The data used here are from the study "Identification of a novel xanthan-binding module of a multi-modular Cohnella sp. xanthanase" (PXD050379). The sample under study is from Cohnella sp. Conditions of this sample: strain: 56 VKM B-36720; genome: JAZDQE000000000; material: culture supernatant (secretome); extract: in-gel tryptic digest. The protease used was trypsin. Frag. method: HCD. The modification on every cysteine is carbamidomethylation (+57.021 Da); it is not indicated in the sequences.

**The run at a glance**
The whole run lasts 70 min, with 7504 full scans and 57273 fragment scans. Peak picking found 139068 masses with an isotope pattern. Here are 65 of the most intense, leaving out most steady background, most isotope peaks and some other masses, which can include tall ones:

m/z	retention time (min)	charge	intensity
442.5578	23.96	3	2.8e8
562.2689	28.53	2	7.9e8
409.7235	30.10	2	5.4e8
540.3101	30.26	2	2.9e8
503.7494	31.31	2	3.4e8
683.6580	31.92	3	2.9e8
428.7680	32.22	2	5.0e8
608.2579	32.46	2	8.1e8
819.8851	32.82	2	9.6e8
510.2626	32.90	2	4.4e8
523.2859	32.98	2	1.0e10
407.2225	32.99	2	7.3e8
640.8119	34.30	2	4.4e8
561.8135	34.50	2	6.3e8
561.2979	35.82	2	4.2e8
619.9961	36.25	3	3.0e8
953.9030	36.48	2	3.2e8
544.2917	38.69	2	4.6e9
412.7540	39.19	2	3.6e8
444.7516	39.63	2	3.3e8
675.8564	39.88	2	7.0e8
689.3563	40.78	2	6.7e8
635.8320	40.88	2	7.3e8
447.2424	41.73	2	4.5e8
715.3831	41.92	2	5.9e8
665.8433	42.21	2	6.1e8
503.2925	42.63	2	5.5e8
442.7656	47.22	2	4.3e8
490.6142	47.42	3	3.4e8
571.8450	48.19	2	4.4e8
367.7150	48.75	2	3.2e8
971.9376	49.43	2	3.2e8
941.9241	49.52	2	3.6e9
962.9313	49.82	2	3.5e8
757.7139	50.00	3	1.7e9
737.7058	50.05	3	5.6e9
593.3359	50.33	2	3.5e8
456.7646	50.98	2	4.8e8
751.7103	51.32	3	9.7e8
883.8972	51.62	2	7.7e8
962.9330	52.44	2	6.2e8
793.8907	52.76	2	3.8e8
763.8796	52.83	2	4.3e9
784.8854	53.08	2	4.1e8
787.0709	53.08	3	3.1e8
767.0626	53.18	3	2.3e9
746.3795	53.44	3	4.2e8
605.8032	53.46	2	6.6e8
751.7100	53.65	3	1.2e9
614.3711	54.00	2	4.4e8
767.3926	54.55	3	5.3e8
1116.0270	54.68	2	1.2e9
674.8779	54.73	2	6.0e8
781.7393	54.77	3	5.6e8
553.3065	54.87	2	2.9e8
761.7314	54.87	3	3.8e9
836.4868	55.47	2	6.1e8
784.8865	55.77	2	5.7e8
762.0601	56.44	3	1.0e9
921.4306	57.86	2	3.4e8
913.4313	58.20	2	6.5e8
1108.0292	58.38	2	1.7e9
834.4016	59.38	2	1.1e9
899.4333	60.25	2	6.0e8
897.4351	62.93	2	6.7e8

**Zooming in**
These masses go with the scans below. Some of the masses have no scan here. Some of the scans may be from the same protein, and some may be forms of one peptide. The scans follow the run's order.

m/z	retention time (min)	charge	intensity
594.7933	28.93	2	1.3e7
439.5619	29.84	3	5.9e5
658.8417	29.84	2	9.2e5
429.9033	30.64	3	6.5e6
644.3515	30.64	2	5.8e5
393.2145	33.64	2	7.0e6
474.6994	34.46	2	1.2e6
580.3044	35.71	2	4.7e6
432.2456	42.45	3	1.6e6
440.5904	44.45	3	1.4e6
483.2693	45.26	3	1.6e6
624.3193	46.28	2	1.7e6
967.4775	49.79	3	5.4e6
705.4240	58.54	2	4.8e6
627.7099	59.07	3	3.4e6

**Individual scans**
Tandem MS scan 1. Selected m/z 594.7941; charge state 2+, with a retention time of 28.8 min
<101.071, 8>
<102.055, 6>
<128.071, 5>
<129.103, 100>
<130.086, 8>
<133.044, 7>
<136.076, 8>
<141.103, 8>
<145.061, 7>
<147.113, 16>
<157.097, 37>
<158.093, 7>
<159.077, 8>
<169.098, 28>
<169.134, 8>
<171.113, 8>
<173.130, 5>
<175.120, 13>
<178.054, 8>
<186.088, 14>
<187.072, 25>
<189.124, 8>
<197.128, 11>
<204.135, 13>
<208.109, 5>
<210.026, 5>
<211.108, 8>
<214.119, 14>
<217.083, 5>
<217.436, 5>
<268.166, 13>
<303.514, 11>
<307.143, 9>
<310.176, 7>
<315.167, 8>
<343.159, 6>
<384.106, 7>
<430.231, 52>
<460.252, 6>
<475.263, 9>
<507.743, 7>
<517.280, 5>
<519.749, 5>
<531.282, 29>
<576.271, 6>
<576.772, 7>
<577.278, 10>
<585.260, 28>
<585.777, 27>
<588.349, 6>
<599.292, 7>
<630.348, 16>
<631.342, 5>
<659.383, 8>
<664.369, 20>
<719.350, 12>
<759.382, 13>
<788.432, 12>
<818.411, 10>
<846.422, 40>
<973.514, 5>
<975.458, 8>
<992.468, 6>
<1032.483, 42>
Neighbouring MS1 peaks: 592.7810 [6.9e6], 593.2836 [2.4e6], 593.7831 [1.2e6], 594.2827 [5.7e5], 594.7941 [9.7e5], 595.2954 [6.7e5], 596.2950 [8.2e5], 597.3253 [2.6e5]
What each peak is: 102.055 = imm E | 129.103 = a2 | 130.086 = y1-NH3 | 147.113 = y1 | 157.097 = b2 | 159.077 = GE-CO internal | 187.072 = GE internal | 204.135 = y2 | 214.119 = b3 | 217.083 = ES internal | 315.167 = y3-H2O | 343.159 = b4 | 430.231 = y4 | 507.743 = y10-H2O++ | 531.282 = y5 | 630.348 = y6 | 759.382 = y7 | 846.422 = y8 | 975.458 = y9 | 1032.483 = y10
Matches:
1. GVGESEVTPEGK [99%]
Protein: Protein translocase subunit SecD (secD, A0ABT6TDK3, Cohnella hashimotonis)

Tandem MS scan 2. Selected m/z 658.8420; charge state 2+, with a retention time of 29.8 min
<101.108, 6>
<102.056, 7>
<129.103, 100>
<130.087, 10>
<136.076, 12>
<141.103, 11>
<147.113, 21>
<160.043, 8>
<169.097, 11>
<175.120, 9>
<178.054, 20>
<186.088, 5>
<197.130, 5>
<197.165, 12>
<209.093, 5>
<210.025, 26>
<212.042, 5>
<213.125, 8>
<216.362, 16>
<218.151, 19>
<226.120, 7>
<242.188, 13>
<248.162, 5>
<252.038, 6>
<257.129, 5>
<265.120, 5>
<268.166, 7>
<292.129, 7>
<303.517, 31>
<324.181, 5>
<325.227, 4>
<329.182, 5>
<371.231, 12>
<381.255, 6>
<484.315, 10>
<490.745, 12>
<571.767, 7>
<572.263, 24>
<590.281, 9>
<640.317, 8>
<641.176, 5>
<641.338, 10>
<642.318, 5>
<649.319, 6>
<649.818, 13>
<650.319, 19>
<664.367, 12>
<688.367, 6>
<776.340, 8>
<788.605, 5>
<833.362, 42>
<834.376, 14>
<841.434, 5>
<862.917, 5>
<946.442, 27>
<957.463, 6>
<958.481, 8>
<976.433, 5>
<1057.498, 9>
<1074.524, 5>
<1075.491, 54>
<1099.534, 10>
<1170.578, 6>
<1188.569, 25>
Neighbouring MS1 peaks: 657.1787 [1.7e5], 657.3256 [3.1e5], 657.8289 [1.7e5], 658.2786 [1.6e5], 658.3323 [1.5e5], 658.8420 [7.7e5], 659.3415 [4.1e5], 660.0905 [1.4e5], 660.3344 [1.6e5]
What each peak is: 101.108 = a1 | 102.056 = imm E | 129.103 = y1-H2O | 130.087 = y1-NH3 | 147.113 = y1 | 218.151 = y2 | 242.188 = b2 | 329.182 = y3-H2O | 371.231 = b3 | 484.315 = b4 | 572.263 = y6-H2O | 590.281 = y6 | 650.319 = parent-NH3++ | 776.340 = y8 | 833.362 = y9 | 841.434 = b9 | 946.442 = y10 | 1057.498 = y11-H2O | 1075.491 = y11 | 1099.534 = b11 | 1170.578 = b12 | 1188.569 = y12
Matches:
1. KIEIGGEGGEEAK [99%]
Protein: RNA polymerase sigma factor SigA (rpoD, A0ABT6TIR4, Cohnella hashimotonis)

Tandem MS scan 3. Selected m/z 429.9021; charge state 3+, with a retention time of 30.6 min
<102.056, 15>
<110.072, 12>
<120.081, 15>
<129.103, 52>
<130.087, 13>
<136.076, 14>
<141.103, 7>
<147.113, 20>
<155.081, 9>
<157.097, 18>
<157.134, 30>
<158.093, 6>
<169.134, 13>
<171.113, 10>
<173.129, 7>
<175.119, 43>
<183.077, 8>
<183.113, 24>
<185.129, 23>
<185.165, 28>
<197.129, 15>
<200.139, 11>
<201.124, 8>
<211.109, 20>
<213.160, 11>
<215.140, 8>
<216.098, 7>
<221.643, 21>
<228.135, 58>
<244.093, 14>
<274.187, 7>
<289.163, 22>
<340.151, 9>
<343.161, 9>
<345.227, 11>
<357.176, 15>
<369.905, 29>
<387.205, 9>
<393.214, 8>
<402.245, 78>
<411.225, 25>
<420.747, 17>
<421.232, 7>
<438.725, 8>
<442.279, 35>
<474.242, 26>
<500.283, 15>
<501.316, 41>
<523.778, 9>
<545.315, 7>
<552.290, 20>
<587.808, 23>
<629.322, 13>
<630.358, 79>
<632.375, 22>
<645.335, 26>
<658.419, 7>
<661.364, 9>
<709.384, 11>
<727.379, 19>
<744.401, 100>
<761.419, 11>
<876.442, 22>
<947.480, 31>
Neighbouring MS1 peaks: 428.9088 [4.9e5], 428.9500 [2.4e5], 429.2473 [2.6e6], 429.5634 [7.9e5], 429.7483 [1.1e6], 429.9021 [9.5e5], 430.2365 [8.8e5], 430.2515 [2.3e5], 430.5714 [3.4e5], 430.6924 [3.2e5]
What each peak is: 102.056 = imm E | 129.103 = y1-H2O | 130.087 = y1-NH3 | 147.113 = y1 | 157.134 = a2 | 185.129 = b2 | 228.135 = AGV internal | 343.161 = GVAD internal | 438.725 = y7++ | 474.242 = y8++ | 523.778 = y9++ | 552.290 = y10++ | 587.808 = y11++ | 632.375 = y5 | 761.419 = y6 | 876.442 = y7 | 947.480 = y8
Matches:
1. IAGVADETEVRK [99%]
Protein: Protein translocase subunit SecD (secD, A0ABT6TDK3, Cohnella hashimotonis)

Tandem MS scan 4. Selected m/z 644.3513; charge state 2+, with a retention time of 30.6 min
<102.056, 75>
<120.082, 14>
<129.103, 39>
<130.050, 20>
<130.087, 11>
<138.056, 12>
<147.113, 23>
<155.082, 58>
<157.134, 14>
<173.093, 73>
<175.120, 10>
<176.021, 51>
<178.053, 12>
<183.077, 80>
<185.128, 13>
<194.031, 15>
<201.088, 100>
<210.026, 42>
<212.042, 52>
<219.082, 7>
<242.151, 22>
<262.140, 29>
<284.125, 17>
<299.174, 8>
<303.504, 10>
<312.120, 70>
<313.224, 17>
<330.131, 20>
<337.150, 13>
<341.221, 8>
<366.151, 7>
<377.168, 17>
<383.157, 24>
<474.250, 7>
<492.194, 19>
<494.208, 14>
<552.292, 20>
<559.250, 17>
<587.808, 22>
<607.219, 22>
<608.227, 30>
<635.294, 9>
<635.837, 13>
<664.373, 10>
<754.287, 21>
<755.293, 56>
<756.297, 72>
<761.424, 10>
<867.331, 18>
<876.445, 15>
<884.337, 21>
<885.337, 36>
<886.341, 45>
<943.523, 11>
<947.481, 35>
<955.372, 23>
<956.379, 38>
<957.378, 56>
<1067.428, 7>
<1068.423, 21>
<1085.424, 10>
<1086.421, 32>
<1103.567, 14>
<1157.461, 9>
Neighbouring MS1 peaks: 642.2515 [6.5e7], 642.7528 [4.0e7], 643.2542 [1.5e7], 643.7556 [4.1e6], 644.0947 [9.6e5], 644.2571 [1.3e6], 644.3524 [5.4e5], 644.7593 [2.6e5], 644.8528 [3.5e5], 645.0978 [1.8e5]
The same neutral mass as scan 3, in a different charge state and at about the same time. Recurring here: scan 3's b2, y1, y6, y7, y8, y8++, y10++ and y11++.
What each peak is: 102.056 = imm E | 129.103 = y1-H2O | 130.087 = y1-NH3 | 147.113 = y1 | 157.134 = a2 | 185.128 = b2 | 242.151 = b3 | 313.224 = a4 | 341.221 = b4 | 474.250 = y8++ | 552.292 = y10++ | 587.808 = y11++ | 635.837 = parent-NH3++ | 761.424 = y6 | 876.445 = y7 | 947.481 = y8 | 1103.567 = y10
Matches:
1. IAGVADETEVRK [90%]
Protein: Protein translocase subunit SecD (secD, A0ABT6TDK3, Cohnella hashimotonis)

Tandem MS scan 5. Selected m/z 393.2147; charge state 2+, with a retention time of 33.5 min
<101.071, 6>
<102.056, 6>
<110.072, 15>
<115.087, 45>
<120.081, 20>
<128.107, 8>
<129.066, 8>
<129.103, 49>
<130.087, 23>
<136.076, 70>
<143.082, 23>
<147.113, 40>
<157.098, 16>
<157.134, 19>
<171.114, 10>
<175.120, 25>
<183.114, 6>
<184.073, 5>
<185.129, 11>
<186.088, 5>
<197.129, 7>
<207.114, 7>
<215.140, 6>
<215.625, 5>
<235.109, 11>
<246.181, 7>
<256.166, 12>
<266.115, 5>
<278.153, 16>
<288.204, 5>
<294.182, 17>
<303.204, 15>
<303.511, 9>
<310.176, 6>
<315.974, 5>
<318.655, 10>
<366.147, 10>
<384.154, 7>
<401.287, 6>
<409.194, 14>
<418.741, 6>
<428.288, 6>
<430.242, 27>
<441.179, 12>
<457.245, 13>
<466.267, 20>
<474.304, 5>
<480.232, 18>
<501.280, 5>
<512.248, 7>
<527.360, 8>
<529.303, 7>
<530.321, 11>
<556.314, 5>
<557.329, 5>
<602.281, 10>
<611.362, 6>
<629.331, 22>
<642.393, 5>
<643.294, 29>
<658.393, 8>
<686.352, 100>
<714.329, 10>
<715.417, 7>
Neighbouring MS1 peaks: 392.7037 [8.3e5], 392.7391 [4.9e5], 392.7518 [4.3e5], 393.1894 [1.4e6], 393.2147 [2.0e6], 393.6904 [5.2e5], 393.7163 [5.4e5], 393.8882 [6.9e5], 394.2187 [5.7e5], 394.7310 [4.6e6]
What each peak is: 129.103 = a2 | 130.087 = y1-NH3 | 136.076 = imm Y | 147.113 = y1 | 157.098 = b2 | 246.181 = y2 | 303.204 = y3 | 384.154 = GYY internal | 441.179 = GYYG internal | 466.267 = y4 | 629.331 = y5 | 686.352 = y6
Matches:
1. VGYYGVK [99%]
Protein: Protein translocase subunit SecD (secD, A0ABT6TDK3, Cohnella hashimotonis)

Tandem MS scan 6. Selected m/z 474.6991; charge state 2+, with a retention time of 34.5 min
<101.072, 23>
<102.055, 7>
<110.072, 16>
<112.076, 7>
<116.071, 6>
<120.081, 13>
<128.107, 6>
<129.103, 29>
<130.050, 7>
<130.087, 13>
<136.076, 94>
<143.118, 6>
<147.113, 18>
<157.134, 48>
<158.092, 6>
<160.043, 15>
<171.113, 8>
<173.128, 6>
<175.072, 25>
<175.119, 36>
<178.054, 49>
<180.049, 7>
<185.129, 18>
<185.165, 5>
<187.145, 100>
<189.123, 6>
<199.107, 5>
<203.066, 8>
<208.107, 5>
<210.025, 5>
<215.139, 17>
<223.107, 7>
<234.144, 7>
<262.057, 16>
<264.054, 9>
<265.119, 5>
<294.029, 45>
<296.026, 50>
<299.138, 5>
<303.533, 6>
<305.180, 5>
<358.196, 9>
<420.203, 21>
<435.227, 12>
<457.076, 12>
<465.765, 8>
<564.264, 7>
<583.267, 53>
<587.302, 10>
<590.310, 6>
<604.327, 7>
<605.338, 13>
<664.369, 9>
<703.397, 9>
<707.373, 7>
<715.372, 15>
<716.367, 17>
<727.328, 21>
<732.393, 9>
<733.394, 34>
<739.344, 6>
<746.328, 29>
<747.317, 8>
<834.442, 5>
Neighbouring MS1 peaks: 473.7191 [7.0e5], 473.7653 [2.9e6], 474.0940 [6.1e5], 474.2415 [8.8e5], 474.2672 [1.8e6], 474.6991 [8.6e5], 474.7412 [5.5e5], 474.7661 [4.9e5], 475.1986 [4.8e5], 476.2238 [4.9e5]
What each peak is: 136.076 = imm Y | 158.092 = y1-NH3 | 175.072 = a2 | 175.119 = y1 | 203.066 = b2 | 420.203 = y3 | 583.267 = y4 | 746.328 = y5
Matches:
1. DSYYNMR [85%]
2. something unlisted [15%]
Protein: a variant or close relative of Peptidase T (pepT, A0A3D9HV12, Cohnella phaseoli)

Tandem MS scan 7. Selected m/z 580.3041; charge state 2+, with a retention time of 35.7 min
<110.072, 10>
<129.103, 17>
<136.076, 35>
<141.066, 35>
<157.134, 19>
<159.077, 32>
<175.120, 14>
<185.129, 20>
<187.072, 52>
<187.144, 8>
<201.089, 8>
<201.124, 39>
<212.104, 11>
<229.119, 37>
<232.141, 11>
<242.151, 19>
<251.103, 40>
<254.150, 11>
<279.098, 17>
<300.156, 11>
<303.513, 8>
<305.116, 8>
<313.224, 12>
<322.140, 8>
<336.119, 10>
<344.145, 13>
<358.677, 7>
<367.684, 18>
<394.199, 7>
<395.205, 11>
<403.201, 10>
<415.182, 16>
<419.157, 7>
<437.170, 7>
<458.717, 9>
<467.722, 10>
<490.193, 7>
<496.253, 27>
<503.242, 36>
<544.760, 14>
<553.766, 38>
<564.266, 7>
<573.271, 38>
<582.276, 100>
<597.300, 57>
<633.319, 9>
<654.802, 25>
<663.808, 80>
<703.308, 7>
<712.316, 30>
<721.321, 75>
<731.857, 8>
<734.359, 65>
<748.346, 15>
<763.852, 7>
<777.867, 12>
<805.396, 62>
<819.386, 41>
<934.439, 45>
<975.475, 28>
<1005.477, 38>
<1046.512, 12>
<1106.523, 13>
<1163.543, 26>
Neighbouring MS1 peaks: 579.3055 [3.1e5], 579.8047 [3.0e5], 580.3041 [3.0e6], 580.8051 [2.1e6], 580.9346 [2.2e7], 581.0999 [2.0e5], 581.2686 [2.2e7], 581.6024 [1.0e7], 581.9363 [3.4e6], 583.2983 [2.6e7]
Against scan 3, the neutral mass is about 128.09 Da lighter. Shared peaks include scan 3's b2. Moved by the same mass: scan 3's y6 to 633.319 (y5 here), y7 to 748.346 (y6 here), y8 to 819.386 (y7 here).
What each peak is: 157.134 = a2 | 175.120 = y1 | 185.129 = b2 | 242.151 = b3 | 633.319 = y5 | 748.346 = y6 | 819.386 = y7 | 975.475 = y9 | 1046.512 = y10
Matches:
1. IAGVADETEVR [90%]
Protein: Protein translocase subunit SecD (secD, A0ABT6TDK3, Cohnella hashimotonis)
Likely also present: ADIDYGTAEAHTTYGR [z=3] - 187.072 = b2 | 232.141 = y2 | 300.156 = b3 | 395.205 = y3 | 415.182 = b4 | 496.253 = y4 | 597.300 = y5 | 734.359 = y6 | 805.396 = y7 | 934.439 = y8 | 1005.477 = y9 | 1106.523 = y10 | 1163.543 = y11

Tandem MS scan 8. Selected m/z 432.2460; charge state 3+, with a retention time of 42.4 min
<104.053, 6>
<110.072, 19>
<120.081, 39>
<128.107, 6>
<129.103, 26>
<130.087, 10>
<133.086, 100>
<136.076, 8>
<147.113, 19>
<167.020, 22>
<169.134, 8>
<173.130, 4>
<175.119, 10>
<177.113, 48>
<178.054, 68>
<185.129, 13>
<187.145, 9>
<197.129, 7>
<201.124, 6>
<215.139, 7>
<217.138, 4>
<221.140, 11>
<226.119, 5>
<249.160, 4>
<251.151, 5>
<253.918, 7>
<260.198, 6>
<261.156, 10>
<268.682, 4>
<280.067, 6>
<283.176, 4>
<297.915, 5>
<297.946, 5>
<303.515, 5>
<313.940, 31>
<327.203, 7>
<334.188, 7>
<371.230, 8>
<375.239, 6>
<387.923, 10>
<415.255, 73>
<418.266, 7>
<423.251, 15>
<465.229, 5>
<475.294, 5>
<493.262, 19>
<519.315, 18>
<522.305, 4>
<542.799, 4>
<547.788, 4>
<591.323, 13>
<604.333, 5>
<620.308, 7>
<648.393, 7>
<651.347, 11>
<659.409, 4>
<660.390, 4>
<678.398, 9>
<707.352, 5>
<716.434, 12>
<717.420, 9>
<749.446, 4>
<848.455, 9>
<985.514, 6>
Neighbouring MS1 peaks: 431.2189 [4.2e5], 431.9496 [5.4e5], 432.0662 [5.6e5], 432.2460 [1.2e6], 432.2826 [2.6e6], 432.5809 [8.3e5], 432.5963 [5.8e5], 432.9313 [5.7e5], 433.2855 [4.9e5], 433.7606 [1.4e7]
What each peak is: 104.053 = imm M | 110.072 = imm H | 129.103 = y1-H2O | 130.087 = y1-NH3 | 147.113 = y1 | 261.156 = y2 | 475.294 = y4 | 493.262 = y8++ | 542.799 = y9++ | 591.323 = y10++ | 717.420 = y6 | 848.455 = y7 | 985.514 = y8
Matches:
1. IPVHMVE(+14.02)TINK [55%]
2. something unlisted [45%]
Protein: RNA polymerase sigma factor SigA (rpoD, A0ABT6TIR4, Cohnella hashimotonis), if the peptide is right

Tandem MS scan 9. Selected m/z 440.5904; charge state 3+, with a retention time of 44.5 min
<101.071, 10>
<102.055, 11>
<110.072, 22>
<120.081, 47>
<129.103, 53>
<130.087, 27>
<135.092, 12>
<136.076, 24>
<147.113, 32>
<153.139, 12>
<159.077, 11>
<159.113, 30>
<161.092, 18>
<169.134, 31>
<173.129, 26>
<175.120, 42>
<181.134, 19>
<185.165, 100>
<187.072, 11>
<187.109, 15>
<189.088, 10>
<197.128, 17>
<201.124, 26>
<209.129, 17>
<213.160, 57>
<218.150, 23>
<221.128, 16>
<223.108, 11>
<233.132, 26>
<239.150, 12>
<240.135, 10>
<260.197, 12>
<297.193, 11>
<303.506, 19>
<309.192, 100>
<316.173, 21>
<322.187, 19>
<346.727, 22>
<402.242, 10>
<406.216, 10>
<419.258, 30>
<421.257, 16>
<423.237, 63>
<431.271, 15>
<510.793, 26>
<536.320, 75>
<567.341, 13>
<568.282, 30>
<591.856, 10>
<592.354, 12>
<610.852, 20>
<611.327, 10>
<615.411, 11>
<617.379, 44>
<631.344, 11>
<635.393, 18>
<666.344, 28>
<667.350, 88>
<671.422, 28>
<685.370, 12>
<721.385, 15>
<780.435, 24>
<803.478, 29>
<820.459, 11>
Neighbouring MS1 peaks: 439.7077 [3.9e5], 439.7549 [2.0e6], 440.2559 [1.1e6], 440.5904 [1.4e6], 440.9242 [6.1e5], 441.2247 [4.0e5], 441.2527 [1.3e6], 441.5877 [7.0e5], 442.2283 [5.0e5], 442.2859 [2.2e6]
What each peak is: 101.071 = imm Q | 120.081 = imm F | 175.120 = y1 | 197.128 = b2-CH4SO | 233.132 = a2 | 297.193 = KPA internal | 309.192 = y5-H2O++ | 322.187 = y2 | 402.242 = y7++ | 419.258 = parent-CH4SO+++ | 423.237 = y3 | 536.320 = y4 | 617.379 = y5-H2O | 635.393 = y5 | 685.370 = b6 | 803.478 = y7
Matches:
1. M(+15.99)LQKPAVLTFR [99%]
Protein: Protein translocase subunit SecD (secD, A0ABT6TDK3, Cohnella hashimotonis)

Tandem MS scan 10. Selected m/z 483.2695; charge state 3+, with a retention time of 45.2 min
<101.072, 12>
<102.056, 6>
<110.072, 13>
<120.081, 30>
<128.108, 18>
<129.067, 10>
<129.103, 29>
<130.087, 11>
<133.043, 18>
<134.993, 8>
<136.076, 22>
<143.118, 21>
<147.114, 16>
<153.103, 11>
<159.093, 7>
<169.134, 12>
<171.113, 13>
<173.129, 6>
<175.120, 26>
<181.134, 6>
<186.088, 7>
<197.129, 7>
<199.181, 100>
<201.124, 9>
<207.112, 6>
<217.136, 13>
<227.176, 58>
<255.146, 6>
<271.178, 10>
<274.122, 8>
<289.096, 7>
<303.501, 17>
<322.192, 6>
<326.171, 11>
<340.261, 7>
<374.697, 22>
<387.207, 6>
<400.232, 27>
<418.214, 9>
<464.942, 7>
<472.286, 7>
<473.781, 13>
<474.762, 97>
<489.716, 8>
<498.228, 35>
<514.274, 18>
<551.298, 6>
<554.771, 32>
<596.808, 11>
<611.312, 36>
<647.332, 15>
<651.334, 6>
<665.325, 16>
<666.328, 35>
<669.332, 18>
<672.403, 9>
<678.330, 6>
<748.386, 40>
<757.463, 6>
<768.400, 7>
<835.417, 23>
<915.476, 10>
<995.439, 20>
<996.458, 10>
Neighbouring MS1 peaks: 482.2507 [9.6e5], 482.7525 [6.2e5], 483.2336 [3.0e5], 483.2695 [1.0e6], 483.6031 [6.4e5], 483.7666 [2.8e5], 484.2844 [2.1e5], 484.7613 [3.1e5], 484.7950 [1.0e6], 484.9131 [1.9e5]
What each peak is: 101.072 = AG-CO internal | 110.072 = imm H | 129.067 = AG internal | 133.043 = imm C(cam) | 175.120 = y1 | 199.181 = a2 | 227.176 = b2 | 274.122 = LC internal | 326.171 = y6++ | 340.261 = b3 | 374.697 = y7++ | 387.207 = LLC internal | 400.232 = y4 | 418.214 = y8++ | 489.716 = y9-NH3++ | 498.228 = y9++ | 514.274 = y5 | 554.771 = y10++ | 611.312 = y11++ | 651.334 = y6 | 748.386 = y7 | 835.417 = y8
Matches:
1. LLLLCSPHNPAGR [99%]
Protein: cysteine-S-conjugate beta-lyase (KB449_17680, A0ABT6TLX4, Cohnella hashimotonis)

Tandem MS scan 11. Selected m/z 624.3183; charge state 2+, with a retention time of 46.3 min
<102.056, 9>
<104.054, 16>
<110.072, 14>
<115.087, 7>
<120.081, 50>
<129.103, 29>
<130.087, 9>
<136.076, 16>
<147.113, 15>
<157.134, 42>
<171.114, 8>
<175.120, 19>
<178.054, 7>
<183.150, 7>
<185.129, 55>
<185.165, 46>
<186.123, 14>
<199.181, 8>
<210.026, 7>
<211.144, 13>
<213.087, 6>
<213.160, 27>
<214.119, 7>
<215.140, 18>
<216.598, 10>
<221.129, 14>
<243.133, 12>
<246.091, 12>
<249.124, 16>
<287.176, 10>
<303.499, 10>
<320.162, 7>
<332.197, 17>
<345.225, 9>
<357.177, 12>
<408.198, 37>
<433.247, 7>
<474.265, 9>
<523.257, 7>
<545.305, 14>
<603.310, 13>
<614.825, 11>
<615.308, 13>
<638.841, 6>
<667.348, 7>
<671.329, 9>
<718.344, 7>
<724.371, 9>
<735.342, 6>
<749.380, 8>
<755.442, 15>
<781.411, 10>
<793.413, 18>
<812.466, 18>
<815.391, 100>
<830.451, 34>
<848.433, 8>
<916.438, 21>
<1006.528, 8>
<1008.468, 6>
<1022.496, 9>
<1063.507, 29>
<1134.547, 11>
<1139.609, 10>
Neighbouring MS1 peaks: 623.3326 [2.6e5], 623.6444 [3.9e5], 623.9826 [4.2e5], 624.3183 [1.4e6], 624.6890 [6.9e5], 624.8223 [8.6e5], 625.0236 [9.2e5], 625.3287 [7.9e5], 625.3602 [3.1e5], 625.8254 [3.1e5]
What each peak is: 102.056 = imm E | 120.081 = imm F | 157.134 = a2 | 171.114 = IG internal | 175.120 = y1 | 185.129 = b2 | 213.087 = PD internal | 215.140 = EI-CO internal | 221.129 = FT-CO internal | 243.133 = EI internal | 249.124 = FT internal | 320.162 = AFT internal | 332.197 = b3 | 345.225 = y3 | 408.198 = y7++ | 433.247 = b4 | 474.265 = y4 | 523.257 = y9-H2O++ | 603.310 = y5 | 615.308 = parent-H2O++ | 718.344 = y6 | 815.391 = y7 | 916.438 = y8 | 1063.507 = y9 | 1134.547 = y10
Matches:
1. IAFTPDEEIGR [99%]
Protein: Peptidase T (pepT, A0A3D9HV12, Cohnella phaseoli)

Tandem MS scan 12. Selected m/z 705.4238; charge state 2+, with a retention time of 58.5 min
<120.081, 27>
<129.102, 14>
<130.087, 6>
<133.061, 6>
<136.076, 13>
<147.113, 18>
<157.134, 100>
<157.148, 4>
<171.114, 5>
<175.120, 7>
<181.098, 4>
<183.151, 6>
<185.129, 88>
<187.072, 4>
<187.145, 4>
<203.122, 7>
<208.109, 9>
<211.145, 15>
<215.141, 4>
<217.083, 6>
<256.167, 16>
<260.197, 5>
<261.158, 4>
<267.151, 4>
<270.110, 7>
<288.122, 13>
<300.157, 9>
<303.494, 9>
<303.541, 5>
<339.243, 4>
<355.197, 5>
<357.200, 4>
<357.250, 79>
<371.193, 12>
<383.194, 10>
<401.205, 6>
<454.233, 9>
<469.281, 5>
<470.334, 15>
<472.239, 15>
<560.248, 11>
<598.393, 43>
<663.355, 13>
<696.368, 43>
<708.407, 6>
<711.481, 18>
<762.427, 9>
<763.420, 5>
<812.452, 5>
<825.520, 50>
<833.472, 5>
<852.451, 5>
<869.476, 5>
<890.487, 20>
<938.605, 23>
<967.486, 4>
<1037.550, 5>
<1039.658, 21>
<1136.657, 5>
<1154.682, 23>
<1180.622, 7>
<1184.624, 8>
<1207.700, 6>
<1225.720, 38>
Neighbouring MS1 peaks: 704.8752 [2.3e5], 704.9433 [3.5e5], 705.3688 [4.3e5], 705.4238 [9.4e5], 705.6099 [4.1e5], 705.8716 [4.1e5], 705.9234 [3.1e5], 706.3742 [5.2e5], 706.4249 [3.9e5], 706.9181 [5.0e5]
What each peak is: 129.102 = y1-H2O | 130.087 = y1-NH3 | 147.113 = y1 | 157.134 = a2 | 171.114 = LG internal | 183.151 = LP-CO internal | 185.129 = b2 | 187.072 = AD internal | 187.145 = TI-CO internal | 211.145 = LP internal | 215.141 = TI internal | 217.083 = DT internal | 256.167 = b3 | 260.197 = y2 | 270.110 = ADT-H2O internal | 288.122 = ADT internal | 300.157 = LAD internal | 339.243 = y3-H2O | 357.250 = y3 | 371.193 = b4 | 401.205 = LADT internal | 454.233 = b5-H2O | 470.334 = y4 | 472.239 = b5 | 598.393 = y6 | 711.481 = y7 | 812.452 = b8 | 825.520 = y8 | 852.451 = b9-NH3 | 869.476 = b9 | 938.605 = y9 | 1039.658 = y10 | 1154.682 = y11 | 1207.700 = y12-H2O | 1225.720 = y12
Matches:
1. ALADTINLGALPLK [99%]
Protein: Protein translocase subunit SecD (secD, A0ABT6TDK3, Cohnella hashimotonis)

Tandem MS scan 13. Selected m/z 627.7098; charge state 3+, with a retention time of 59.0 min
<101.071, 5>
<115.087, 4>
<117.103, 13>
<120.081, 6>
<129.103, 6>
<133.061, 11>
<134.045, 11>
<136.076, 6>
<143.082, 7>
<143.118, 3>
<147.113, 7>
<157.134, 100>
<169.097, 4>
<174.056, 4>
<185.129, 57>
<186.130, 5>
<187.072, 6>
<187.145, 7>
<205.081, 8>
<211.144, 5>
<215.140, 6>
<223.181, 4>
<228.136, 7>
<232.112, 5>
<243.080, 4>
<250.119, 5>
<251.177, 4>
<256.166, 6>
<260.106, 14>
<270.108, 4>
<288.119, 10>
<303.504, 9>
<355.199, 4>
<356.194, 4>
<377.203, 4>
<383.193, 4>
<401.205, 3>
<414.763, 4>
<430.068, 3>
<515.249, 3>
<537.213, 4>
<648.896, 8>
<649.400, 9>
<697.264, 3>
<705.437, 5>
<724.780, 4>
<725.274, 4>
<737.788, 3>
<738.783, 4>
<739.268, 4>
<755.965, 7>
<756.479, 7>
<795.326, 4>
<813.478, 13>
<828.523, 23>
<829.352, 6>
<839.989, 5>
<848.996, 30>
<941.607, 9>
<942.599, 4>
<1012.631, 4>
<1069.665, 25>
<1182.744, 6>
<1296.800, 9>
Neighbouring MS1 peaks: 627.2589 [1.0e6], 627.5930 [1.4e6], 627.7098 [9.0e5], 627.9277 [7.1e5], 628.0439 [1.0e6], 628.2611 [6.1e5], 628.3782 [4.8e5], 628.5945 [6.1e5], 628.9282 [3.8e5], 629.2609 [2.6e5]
Compared with scan 12, the neutral mass is about 471.27 Da heavier. The peaks in common include scan 12's b2, b3 and y1. Moved by the same mass: that scan's y3 to 828.523 (y7 here), y4 to 941.607 (y8 here), y6 to 1069.665 (y10 here), y7 to 1182.744 (y11 here), y8 to 1296.800 (y12 here).
What each peak is: 129.103 = y1-H2O | 147.113 = y1 | 157.134 = a2 | 185.129 = b2 | 187.072 = AD internal | 187.145 = TI-CO internal | 211.144 = LP internal | 215.140 = TI internal | 228.136 = IN internal | 256.166 = b3 | 270.108 = ADT-H2O internal | 288.119 = ADT internal | 356.194 = NLGA internal | 377.203 = y3 | 401.205 = LADT internal | 414.763 = y7++ | 648.896 = y12++ | 649.400 = y12++ isotope | 705.437 = y13++ | 755.965 = y14++ | 813.478 = y15++ | 828.523 = y7 | 839.989 = y16-H2O++ | 848.996 = y16++ | 941.607 = y8 | 1012.631 = y9 | 1069.665 = y10 | 1182.744 = y11 | 1296.800 = y12
Matches:
1. ALADTINLGALPLKLTEK [99%]
Protein: Protein translocase subunit SecD (secD, A0ABT6TDK3, Cohnella hashimotonis)

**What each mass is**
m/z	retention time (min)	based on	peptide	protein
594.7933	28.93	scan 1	GVGESEVTPEGK	secD
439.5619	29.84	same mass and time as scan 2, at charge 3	KIEIGGEGGEEAK	rpoD
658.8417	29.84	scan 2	KIEIGGEGGEEAK	rpoD
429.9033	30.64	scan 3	IAGVADETEVRK	secD
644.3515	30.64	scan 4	IAGVADETEVRK	secD
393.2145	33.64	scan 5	VGYYGVK	secD
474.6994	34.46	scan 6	DSYYNMR	a variant or close relative of pepT
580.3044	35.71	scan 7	IAGVADETEVR	secD
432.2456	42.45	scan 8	IPVHMVE(+14.02)TINK (uncertain)	rpoD, if the peptide is right
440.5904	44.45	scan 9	M(+15.99)LQKPAVLTFR	secD
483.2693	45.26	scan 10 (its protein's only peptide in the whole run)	LLLLCSPHNPAGR	cysteine-S-conjugate beta-lyase (A0ABT6TLX4) (rests on one peptide)
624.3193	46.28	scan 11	IAFTPDEEIGR	pepT
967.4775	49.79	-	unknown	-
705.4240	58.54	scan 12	ALADTINLGALPLK	secD
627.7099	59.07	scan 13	ALADTINLGALPLKLTEK	secD

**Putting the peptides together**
- Scans 1, 3, 4, 5, 7, 9, 12 and 13: 7 peptides of Protein translocase subunit SecD (secD, A0ABT6TDK3, Cohnella hashimotonis). These scans cover residues 74-85, 92-114, 210-227 and 403-409 of its 416 residues.
- Scans 6 and 11: 2 peptides of Peptidase T (pepT, A0A3D9HV12, Cohnella phaseoli) or of its close relatives.